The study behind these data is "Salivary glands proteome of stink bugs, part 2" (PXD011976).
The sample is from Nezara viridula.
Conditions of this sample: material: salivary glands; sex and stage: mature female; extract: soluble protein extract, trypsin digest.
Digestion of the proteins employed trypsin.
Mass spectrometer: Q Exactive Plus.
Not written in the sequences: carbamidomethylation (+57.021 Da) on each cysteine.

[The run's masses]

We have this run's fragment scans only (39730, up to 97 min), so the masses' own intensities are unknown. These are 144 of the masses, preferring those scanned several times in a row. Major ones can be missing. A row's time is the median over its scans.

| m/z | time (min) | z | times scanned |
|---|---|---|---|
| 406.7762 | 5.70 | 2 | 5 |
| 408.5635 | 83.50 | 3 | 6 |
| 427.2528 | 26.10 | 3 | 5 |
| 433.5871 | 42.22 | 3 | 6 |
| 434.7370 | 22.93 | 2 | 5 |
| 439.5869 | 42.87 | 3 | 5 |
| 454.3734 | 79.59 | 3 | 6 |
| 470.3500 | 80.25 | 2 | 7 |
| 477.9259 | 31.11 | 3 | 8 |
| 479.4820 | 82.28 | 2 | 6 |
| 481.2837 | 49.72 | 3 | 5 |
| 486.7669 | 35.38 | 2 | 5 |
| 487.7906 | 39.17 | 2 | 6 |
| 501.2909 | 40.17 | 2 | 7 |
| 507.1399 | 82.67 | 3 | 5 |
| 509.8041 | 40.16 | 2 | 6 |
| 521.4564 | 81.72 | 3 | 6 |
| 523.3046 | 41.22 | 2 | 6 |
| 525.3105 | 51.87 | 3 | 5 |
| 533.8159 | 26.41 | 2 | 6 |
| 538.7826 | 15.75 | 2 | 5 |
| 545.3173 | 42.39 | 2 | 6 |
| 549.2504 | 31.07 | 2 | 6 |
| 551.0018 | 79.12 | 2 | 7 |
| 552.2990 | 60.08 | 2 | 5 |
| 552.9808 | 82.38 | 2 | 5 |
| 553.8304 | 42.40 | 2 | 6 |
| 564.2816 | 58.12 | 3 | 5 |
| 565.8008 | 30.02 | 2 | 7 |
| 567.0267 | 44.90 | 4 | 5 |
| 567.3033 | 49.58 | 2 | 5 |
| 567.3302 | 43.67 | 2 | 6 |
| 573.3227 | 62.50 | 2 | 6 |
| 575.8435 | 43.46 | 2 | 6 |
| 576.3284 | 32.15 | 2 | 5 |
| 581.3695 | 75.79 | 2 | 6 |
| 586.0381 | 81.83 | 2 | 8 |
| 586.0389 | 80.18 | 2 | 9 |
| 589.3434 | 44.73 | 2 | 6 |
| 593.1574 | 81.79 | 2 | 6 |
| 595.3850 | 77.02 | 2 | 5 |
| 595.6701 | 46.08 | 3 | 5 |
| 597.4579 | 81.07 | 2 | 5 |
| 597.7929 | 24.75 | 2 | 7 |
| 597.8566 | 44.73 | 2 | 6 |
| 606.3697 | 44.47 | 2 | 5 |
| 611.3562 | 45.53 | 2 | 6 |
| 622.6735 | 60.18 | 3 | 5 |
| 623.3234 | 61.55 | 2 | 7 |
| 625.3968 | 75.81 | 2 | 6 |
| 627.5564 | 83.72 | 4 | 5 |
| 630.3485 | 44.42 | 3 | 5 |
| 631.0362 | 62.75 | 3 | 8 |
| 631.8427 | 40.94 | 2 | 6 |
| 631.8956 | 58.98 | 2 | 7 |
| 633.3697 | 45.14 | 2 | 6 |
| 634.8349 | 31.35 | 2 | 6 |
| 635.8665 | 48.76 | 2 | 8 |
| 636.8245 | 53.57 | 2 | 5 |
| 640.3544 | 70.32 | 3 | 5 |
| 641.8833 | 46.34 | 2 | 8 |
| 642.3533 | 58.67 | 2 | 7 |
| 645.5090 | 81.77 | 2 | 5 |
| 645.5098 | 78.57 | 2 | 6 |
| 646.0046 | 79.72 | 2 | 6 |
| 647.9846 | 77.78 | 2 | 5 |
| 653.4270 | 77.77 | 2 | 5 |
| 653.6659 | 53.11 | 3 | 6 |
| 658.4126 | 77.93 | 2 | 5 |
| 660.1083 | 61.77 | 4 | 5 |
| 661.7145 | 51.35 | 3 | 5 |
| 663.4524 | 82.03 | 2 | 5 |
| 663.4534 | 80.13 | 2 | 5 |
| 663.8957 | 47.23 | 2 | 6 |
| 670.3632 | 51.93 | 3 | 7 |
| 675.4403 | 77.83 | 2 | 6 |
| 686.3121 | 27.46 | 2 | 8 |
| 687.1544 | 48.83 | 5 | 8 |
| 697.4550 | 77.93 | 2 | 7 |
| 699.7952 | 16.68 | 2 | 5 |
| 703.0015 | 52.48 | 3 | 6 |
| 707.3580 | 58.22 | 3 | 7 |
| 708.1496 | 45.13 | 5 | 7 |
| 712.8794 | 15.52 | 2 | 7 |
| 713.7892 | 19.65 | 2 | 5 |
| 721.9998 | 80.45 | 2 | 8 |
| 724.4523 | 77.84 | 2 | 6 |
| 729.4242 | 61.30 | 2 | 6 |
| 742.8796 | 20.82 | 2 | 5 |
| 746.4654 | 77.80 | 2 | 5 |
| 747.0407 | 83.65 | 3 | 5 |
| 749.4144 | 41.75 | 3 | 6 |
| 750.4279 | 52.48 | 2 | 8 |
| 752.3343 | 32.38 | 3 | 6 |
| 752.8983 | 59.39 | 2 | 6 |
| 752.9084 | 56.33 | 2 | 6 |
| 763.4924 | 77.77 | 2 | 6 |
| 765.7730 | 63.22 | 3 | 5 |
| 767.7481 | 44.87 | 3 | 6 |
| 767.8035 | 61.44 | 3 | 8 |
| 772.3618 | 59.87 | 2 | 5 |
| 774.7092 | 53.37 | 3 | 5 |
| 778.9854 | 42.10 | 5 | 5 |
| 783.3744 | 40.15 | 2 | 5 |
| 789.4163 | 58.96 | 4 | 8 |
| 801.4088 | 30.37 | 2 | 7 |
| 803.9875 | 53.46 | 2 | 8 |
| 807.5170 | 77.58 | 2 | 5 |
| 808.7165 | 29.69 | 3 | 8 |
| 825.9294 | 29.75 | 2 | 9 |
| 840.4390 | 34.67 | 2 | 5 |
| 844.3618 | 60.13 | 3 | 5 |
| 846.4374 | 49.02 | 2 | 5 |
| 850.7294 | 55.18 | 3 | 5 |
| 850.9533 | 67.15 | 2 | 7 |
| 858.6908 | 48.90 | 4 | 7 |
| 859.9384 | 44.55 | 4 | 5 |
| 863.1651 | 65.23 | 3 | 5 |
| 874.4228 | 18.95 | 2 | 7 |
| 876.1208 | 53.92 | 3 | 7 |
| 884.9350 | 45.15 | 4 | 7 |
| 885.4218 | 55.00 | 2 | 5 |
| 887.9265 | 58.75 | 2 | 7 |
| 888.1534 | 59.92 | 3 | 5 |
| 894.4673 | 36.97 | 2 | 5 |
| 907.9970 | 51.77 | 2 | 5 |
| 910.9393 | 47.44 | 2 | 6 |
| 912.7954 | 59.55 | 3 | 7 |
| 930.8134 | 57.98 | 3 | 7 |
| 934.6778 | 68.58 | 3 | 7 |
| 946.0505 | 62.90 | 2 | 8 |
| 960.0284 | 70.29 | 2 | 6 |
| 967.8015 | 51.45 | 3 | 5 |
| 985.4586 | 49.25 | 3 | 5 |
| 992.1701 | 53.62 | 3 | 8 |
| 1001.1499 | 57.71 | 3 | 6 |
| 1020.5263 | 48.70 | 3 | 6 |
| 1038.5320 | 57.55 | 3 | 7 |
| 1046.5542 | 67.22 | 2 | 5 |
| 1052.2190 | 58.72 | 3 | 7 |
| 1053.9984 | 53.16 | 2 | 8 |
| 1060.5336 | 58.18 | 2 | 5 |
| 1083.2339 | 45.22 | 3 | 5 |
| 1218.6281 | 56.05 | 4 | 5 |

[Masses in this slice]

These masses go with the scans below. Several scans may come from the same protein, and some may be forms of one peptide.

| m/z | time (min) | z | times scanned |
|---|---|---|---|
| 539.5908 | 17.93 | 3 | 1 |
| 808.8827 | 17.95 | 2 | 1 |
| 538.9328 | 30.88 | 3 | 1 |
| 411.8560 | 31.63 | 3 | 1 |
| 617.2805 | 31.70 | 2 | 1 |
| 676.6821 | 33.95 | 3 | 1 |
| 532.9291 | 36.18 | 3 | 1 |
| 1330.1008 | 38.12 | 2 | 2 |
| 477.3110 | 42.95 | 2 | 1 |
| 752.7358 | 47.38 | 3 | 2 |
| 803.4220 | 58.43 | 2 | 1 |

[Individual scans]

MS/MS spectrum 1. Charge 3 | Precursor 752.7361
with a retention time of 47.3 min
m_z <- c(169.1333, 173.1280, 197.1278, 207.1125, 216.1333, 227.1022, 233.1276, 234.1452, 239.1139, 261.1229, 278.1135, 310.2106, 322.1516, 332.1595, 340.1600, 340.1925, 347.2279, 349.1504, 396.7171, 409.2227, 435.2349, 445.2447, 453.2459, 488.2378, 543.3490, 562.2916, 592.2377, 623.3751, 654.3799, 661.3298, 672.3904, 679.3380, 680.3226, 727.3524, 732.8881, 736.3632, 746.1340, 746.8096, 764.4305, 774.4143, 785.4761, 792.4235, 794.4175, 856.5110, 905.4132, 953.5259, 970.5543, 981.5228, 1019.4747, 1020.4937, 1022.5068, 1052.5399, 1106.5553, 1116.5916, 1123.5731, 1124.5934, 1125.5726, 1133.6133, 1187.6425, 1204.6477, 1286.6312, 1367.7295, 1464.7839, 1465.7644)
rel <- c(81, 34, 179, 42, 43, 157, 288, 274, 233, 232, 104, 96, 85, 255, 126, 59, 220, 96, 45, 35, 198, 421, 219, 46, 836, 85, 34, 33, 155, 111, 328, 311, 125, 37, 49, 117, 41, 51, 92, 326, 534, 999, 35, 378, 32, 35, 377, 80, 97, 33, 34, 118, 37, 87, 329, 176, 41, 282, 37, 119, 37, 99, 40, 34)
ID: THTLPELPYAYNALEPVISK, 99%
Assignments: 169.1333 internal-PV-CO; 197.1278 internal-PV; 216.1333 y2-H2O; 227.1022 internal-PE; 233.1276 internal-PY-CO; 234.1452 y2; 239.1139 b2; 261.1229 internal-PY; 278.1135 internal-YN; 310.2106 internal-PVI; 322.1516 b3-H2O; 332.1595 internal-PYA; 340.1600 b3; 347.2279 y3; 349.1504 internal-AYN; 396.7171 b7++; 435.2349 b4-H2O; 445.2447 b8++; 453.2459 b4; 543.3490 y5; 562.2916 b10++; 654.3799 y6-H2O; 661.3298 b6-H2O; 672.3904 y6; 679.3380 b6; 727.3524 b13-H2O++; 732.8881 y13++; 736.3632 b13++; 764.4305 a7; 774.4143 b7-H2O; 785.4761 y7; 792.4235 b7; 856.5110 y8; 953.5259 y9-NH3; 970.5543 y9; 1052.5399 b9; 1116.5916 y10-NH3; 1123.5731 b10; 1133.6133 y10; 1187.6425 y11-NH3; 1204.6477 y11; 1286.6312 b11; 1367.7295 y12; 1464.7839 y13

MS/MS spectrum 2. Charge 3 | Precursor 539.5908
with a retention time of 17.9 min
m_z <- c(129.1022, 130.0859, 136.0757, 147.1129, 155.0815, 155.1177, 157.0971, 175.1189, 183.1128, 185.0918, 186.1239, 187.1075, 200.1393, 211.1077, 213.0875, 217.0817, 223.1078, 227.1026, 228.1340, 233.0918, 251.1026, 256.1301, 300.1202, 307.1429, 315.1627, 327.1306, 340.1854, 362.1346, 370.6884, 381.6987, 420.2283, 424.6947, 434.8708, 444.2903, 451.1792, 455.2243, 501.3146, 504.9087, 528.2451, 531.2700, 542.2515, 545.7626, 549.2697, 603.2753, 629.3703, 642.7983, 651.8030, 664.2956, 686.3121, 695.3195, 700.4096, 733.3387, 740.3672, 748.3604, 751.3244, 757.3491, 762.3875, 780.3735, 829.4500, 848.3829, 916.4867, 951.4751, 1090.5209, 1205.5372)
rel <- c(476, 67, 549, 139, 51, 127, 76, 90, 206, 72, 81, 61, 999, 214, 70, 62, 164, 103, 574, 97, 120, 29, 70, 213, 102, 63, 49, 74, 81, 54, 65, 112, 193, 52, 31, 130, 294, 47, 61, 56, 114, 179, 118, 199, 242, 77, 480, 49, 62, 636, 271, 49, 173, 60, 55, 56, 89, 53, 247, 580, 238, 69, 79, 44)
ID: NLSPDGGKPSDELCK, 99%
Assignments: 129.1022 y1-H2O; 130.0859 y1-NH3; 147.1129 y1; 157.0971 internal-SP-CO; 185.0918 internal-SP; 186.1239 internal-GK; 200.1393 a2; 211.1077 b2-NH3; 213.0875 internal-PD; 228.1340 b2; 300.1202 internal-SPD; 307.1429 y2; 315.1627 b3; 327.1306 internal-PDGG; 420.2283 y3; 424.6947 y7++; 434.8708 y12+++; 455.2243 internal-PDGGK; 545.7626 y10++; 549.2697 y4; 603.2753 y11++; 642.7983 y12-H2O++; 651.8030 y12++; 664.2956 y5; 686.3121 y13-H2O++; 695.3195 y13++; 751.3244 y6; 848.3829 y7; 1090.5209 y10; 1205.5372 y11

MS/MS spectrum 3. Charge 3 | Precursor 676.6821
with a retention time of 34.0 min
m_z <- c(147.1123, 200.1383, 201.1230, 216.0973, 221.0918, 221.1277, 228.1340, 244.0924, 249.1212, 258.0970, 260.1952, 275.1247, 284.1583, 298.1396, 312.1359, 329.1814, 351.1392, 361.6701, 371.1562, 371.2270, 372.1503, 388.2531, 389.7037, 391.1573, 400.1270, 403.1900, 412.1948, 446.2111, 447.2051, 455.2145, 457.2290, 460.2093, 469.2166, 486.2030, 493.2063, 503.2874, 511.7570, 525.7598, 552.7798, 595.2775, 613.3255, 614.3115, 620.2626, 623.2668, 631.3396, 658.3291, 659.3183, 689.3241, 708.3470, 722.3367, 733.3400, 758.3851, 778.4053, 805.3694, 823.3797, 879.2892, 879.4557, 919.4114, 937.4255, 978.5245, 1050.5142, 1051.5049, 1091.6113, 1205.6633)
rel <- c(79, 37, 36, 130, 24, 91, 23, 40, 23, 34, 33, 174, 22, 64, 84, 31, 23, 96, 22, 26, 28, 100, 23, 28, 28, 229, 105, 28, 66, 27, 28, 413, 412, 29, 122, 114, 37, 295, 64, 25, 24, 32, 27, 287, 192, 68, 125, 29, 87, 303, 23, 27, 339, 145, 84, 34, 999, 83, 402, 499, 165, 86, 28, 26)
ID: HHNAYVTNLVTFQDQIK, 99%
Assignments: 147.1123 y1; 200.1383 internal-NL-CO; 201.1230 internal-VT; 216.0973 internal-TN; 221.1277 internal-TF-CO; 228.1340 internal-NL; 244.0924 internal-QD; 249.1212 internal-TF; 260.1952 y2; 275.1247 b2; 312.1359 b5++; 329.1814 internal-TNL; 361.6701 b6++; 371.1562 b3-H2O; 371.2270 y3-NH3; 372.1503 internal-QDQ; 388.2531 y3; 389.7037 y6++; 391.1573 internal-FQD; 403.1900 b7-H2O++; 412.1948 b7++; 460.2093 b4; 469.2166 b8++; 503.2874 y4; 525.7598 b9++; 613.3255 y5-H2O; 614.3115 y5-NH3; 623.2668 b5; 631.3396 y5; 722.3367 b6; 778.4053 y6; 805.3694 b7-H2O; 823.3797 b7; 879.4557 y7; 919.4114 b8-H2O; 937.4255 b8; 978.5245 y8; 1050.5142 b9; 1091.6113 y9; 1205.6633 y10

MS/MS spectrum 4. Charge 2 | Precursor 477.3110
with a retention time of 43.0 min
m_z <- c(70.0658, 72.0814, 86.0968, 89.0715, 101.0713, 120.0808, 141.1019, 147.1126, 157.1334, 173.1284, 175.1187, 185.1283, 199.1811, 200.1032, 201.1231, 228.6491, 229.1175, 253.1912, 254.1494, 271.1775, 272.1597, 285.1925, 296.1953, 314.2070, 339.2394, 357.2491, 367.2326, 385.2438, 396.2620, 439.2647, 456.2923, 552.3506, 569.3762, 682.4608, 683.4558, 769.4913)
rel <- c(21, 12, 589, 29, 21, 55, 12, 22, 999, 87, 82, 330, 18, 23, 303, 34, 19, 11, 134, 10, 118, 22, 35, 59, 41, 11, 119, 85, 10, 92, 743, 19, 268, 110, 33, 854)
ID: AISLLPALR, 99%
Assignments: 70.0658 imm(P); 86.0968 imm(L/I); 157.1334 a2; 173.1284 internal-IS-CO; 175.1187 y1; 185.1283 b2; 201.1231 internal-IS; 228.6491 y4++; 254.1494 b3-H2O; 271.1775 y2-NH3; 272.1597 b3; 285.1925 y5++; 296.1953 internal-ISL-H2O; 314.2070 internal-ISL; 357.2491 a4; 367.2326 b4-H2O; 385.2438 b4; 439.2647 y4-NH3; 456.2923 y4; 552.3506 y5-NH3; 569.3762 y5; 682.4608 y6; 769.4913 y7

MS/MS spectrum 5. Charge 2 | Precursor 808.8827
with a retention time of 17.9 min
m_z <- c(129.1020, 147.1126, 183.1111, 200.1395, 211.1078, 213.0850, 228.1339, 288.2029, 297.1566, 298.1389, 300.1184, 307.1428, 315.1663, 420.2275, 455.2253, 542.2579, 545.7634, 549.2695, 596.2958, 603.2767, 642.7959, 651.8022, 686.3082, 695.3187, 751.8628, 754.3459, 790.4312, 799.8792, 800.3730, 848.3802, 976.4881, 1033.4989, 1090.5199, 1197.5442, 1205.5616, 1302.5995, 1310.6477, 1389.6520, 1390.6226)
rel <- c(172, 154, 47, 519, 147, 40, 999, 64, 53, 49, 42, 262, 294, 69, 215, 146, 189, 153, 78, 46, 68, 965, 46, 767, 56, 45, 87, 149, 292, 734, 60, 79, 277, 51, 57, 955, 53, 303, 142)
Same neutral mass as scan 2, in a different charge state and at about the same time. Shared peaks include that scan's y3, y4, y7, y10, y10++, y11++, y12++ and y13++.
ID: NLSPDGGKPSDELCK, 99%
Assignments: 129.1020 y1-H2O; 147.1126 y1; 200.1395 a2; 211.1078 b2-NH3; 213.0850 internal-PD; 228.1339 b2; 297.1566 b3-H2O; 298.1389 b3-NH3; 300.1184 internal-SPD; 307.1428 y2; 315.1663 b3; 420.2275 y3; 455.2253 internal-PDGGK; 545.7634 y10++; 549.2695 y4; 603.2767 y11++; 642.7959 y12-H2O++; 651.8022 y12++; 686.3082 y13-H2O++; 695.3187 y13++; 751.8628 y14++; 799.8792 prec-H2O++; 800.3730 prec-NH3++; 848.3802 y7; 1033.4989 y9; 1090.5199 y10; 1197.5442 b12; 1302.5995 y12

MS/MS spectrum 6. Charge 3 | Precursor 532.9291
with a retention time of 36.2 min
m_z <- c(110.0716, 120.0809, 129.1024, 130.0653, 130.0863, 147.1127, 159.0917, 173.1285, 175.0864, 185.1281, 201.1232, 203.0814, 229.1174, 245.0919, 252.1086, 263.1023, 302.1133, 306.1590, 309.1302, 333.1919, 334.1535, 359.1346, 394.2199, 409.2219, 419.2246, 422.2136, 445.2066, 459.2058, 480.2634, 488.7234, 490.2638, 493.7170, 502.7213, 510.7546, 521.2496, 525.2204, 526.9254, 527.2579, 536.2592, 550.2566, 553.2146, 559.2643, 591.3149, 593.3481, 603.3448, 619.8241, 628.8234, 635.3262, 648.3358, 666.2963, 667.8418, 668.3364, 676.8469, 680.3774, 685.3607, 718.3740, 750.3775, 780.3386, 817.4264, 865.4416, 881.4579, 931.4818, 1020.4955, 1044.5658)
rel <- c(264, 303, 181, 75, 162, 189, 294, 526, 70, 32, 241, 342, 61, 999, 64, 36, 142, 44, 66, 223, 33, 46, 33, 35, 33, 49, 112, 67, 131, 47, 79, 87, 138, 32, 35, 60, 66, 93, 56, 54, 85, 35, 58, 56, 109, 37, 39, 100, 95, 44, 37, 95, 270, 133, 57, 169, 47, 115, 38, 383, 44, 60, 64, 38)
ID: FN[-17.0265]GGGHINHSIFWK, 75% / anything else, 25%
Assignments: 110.0716 imm(H); 120.0809 imm(F); 129.1024 y1-H2O; 130.0863 y1-NH3; 147.1127 y1; 159.0917 imm(W); 173.1285 internal-SI-CO; 201.1232 internal-SI; 245.0919 b2; 252.1086 internal-NH; 302.1133 b3; 306.1590 internal-FW-CO; 309.1302 internal-GGGH; 333.1919 y2; 334.1535 internal-FW; 359.1346 b4; 409.2219 y6++; 422.2136 internal-GHIN; 459.2058 b9++; 480.2634 y3; 493.7170 b10-H2O++; 502.7213 b10++; 525.2204 a6; 526.9254 prec-H2O+++; 527.2579 prec-NH3+++; 550.2566 b11-H2O++; 553.2146 b6; 559.2643 b11++; 591.3149 y9++; 593.3481 y4; 619.8241 y10++; 648.3358 y11++; 666.2963 b7; 667.8418 y12-H2O++; 668.3364 y12-NH3++; 676.8469 y12++; 680.3774 y5; 780.3386 b8; 817.4264 y6; 931.4818 y7; 1044.5658 y8

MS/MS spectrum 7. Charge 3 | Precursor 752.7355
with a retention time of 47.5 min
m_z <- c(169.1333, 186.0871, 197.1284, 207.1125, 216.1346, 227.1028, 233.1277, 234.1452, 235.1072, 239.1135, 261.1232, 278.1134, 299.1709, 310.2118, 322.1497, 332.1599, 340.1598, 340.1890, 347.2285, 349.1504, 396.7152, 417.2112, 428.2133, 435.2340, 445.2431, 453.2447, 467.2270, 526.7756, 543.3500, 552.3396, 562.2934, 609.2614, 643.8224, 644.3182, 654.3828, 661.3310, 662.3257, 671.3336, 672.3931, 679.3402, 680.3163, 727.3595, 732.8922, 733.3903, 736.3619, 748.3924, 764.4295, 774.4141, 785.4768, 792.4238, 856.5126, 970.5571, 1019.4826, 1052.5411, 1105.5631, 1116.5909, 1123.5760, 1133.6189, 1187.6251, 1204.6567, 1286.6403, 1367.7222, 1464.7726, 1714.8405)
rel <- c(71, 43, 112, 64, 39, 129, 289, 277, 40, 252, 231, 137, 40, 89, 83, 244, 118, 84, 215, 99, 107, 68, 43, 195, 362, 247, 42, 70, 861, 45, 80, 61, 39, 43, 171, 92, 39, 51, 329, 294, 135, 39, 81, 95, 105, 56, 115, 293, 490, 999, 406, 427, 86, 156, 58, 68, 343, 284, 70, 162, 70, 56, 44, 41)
Same precursor as scan 1 and at about the same time. Shared peaks include scan 1's y7, y8, y9, y10, y11, y12, y13 and y13++.
ID: THTLPELPYAYNALEPVISK, 99%
Assignments: 169.1333 internal-PV-CO; 186.0871 internal-NA; 197.1284 internal-PV; 207.1125 internal-YA-CO; 216.1346 y2-H2O; 227.1028 internal-PE; 233.1277 internal-PY-CO; 234.1452 y2; 235.1072 internal-YA; 239.1135 b2; 261.1232 internal-PY; 278.1134 internal-YN; 299.1709 internal-NAL; 310.2118 internal-PVI; 322.1497 b3-H2O; 332.1599 internal-PYA; 340.1598 b3; 340.1890 internal-LPE; 347.2285 y3; 349.1504 internal-AYN; 396.7152 b7++; 428.2133 internal-NALE; 435.2340 b4-H2O; 445.2431 b8++; 453.2447 b4; 526.7756 b9++; 543.3500 y5; 562.2934 b10++; 643.8224 b11++; 644.3182 b11++ isotope; 654.3828 y6-H2O; 661.3310 b6-H2O; 672.3931 y6; 679.3402 b6; 727.3595 b13-H2O++; 732.8922 y13++; 733.3903 y13++ isotope; 736.3619 b13++; 764.4295 a7; 774.4141 b7-H2O; 785.4768 y7; 792.4238 b7; 856.5126 y8; 970.5571 y9; 1052.5411 b9; 1105.5631 b10-H2O; 1116.5909 y10-NH3; 1123.5760 b10; 1133.6189 y10; 1187.6251 y11-NH3; 1204.6567 y11; 1286.6403 b11; 1367.7222 y12; 1464.7726 y13

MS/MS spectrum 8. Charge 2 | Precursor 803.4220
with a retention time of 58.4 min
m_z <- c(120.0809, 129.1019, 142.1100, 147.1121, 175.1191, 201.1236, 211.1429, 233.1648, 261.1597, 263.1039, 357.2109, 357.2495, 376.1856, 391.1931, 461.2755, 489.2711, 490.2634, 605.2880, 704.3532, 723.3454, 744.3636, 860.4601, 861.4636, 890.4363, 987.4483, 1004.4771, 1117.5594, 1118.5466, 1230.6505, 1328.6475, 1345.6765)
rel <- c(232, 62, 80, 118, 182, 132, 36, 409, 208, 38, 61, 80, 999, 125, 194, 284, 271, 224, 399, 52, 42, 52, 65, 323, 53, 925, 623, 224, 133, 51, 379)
ID: IFDIINWVDVSER, 90%
Assignments: 120.0809 imm(F); 175.1191 y1; 233.1648 a2; 261.1597 b2; 263.1039 internal-FD; 376.1856 b3; 391.1931 y3; 461.2755 a4; 489.2711 b4; 490.2634 y4; 605.2880 y5; 704.3532 y6; 890.4363 y7; 987.4483 y8-NH3; 1004.4771 y8; 1117.5594 y9; 1230.6505 y10; 1328.6475 y11-NH3; 1345.6765 y11

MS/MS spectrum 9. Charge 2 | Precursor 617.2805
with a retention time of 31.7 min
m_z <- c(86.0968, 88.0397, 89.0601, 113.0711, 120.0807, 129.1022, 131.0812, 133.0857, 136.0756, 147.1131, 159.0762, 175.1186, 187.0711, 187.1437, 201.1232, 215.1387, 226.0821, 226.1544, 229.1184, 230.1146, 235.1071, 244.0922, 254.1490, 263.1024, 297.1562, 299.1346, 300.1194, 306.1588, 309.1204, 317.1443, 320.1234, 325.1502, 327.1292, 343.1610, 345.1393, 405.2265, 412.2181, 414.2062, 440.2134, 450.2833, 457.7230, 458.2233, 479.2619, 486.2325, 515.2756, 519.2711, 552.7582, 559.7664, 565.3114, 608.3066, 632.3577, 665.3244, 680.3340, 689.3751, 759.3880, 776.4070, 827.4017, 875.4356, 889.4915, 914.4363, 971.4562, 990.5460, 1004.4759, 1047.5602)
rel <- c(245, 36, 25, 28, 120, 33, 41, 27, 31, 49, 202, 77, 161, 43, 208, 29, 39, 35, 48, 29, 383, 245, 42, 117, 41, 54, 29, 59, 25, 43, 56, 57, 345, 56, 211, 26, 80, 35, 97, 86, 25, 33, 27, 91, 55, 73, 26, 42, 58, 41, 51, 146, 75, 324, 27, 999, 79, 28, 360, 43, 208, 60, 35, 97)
ID: DFGSFDDFRK, 99%
Assignments: 88.0397 a1; 120.0807 imm(F); 129.1022 y1-H2O; 147.1131 y1; 235.1071 a2; 263.1024 b2; 320.1234 b3; 414.2062 y6++; 450.2833 y3; 457.7230 y7++; 486.2325 y8++; 559.7664 y9++; 565.3114 y4; 680.3340 y5; 827.4017 y6; 914.4363 y7; 971.4562 y8
Apparently also in the isolation window: DAGTISGLNVMR/2 at m/z 617.32, with 175.1186 y1; 187.0711 b2; 244.0922 b3; 306.1588 y2; 345.1393 b4; 405.2265 y3; 458.2233 b5; 519.2711 y4; 632.3577 y5; 689.3751 y6; 776.4070 y7; 889.4915 y8; 990.5460 y9; 1047.5602 y10

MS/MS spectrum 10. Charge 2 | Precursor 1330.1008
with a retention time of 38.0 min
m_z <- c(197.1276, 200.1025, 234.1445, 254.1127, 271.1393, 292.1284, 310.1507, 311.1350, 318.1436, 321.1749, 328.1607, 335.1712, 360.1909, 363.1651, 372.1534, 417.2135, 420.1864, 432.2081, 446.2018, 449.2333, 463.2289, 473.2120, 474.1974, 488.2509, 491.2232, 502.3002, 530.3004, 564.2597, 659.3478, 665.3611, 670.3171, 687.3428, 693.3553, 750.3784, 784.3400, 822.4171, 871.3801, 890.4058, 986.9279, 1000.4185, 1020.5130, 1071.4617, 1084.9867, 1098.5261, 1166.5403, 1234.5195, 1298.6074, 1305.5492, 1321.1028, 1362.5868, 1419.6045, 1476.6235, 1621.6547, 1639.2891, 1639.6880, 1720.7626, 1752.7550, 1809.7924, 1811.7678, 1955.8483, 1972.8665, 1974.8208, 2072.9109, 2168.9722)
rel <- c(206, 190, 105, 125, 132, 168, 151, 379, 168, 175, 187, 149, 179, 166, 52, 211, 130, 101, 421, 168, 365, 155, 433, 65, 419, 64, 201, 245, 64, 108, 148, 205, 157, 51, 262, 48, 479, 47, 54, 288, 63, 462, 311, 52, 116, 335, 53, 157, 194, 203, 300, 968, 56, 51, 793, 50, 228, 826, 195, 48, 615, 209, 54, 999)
ID: unknown

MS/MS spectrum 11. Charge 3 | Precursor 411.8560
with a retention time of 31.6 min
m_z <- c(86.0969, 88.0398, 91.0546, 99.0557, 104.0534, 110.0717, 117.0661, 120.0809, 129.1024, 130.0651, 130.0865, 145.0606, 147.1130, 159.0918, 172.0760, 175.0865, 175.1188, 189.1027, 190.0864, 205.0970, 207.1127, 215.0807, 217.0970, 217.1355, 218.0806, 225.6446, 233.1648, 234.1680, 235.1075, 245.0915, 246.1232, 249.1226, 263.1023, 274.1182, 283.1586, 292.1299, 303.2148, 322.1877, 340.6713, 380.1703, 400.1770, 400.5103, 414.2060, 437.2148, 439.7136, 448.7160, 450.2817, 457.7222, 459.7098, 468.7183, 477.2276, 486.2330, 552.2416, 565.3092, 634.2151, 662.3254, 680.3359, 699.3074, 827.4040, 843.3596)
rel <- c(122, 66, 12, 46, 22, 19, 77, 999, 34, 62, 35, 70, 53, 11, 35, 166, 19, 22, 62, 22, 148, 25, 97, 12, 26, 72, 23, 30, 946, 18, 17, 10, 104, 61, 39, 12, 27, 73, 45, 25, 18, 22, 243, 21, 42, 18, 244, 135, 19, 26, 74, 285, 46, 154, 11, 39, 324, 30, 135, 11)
The same neutral mass as scan 9, at another charge and at about the same time. Shared peaks include that scan's y1, y3, y4, y5, y6, y6++, y7++ and y8++.
ID: DFGSFDDFRK, 99%
Assignments: 88.0398 a1; 117.0661 internal-GS-CO; 120.0809 imm(F); 129.1024 y1-H2O; 130.0865 y1-NH3; 145.0606 internal-GS; 147.1130 y1; 205.0970 internal-FG; 225.6446 y3++; 235.1075 a2; 245.0915 b2-H2O; 263.1023 b2; 283.1586 y4++; 292.1299 a3; 303.2148 y2; 340.6713 y5++; 414.2060 y6++; 448.7160 y7-H2O++; 450.2817 y3; 457.7222 y7++; 477.2276 y8-H2O++; 486.2330 y8++; 565.3092 y4; 662.3254 y5-H2O; 680.3359 y5; 827.4040 y6

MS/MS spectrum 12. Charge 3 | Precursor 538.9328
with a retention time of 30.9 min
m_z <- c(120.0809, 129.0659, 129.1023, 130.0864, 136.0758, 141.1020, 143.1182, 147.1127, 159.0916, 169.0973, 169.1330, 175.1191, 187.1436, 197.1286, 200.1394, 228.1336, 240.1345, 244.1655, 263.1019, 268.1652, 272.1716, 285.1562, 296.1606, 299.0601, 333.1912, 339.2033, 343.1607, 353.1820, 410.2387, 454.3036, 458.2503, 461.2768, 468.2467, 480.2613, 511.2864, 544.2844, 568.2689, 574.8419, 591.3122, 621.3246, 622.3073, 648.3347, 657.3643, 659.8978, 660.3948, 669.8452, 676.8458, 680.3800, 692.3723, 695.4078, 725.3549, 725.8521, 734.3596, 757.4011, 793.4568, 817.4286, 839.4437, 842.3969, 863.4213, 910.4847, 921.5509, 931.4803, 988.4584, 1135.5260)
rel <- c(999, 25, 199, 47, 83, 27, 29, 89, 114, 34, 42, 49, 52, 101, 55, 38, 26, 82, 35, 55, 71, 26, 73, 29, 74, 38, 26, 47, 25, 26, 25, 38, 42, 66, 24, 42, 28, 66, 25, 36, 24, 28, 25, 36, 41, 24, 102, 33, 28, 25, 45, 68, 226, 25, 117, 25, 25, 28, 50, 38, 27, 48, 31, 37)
ID: FN[+0.9840]GGGHINHSIFWK, 99%
Assignments: 120.0809 imm(F); 129.1023 y1-H2O; 130.0864 y1-NH3; 147.1127 y1; 159.0916 imm(W); 200.1394 internal-IN-CO; 228.1336 internal-IN; 263.1019 b2; 333.1912 y2; 480.2613 y3; 568.2689 b11++; 591.3122 y9++; 648.3347 y11++; 676.8458 y12++; 680.3800 y5; 725.3549 y13-H2O++; 725.8521 y13-NH3++; 734.3596 y13++; 817.4286 y6; 931.4803 y7; 1135.5260 b11

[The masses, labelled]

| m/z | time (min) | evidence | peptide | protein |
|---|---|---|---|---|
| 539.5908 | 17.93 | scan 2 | NLSPDGGKPSDELCK | Superoxide dismutase (A0A9P0MYE1) |
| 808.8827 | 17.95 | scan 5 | NLSPDGGKPSDELCK | Superoxide dismutase (A0A9P0MYE1) |
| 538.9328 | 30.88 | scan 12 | FN[+0.9840]GGGHINHSIFWK | Superoxide dismutase (A0A9P0MYE1) |
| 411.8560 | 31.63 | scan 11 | DFGSFDDFRK | Superoxide dismutase (A0A9P0MYE1) |
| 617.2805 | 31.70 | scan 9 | DFGSFDDFRK | Superoxide dismutase (A0A9P0MYE1) |
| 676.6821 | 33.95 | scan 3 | HHNAYVTNLVTFQDQIK | Superoxide dismutase (A0A9P0MYE1) |
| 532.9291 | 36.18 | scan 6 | FN[-17.0265]GGGHINHSIFWK (uncertain) | Superoxide dismutase (A0A9P0MYE1), if the peptide is right |
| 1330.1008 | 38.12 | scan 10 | unknown | - |
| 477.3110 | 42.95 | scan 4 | AISLLPALR | Superoxide dismutase (A0A9P0MYE1) |
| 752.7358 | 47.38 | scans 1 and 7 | THTLPELPYAYNALEPVISK | Superoxide dismutase (A0A9P0MYE1) |
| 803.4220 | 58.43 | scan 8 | IFDIINWVDVSER | Superoxide dismutase (A0A9P0MYE1) |

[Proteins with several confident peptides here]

- Scans 1, 2, 3, 4, 5, 7, 8, 9, 11 and 12: 7 peptides of Superoxide dismutase (NEZAVI_LOCUS15925, A0A9P0MYE1). These scans cover residues 20-39, 49-65, 76-113, 118-127 and 198-210 of its 217 residues. Scan 6 may belong here too.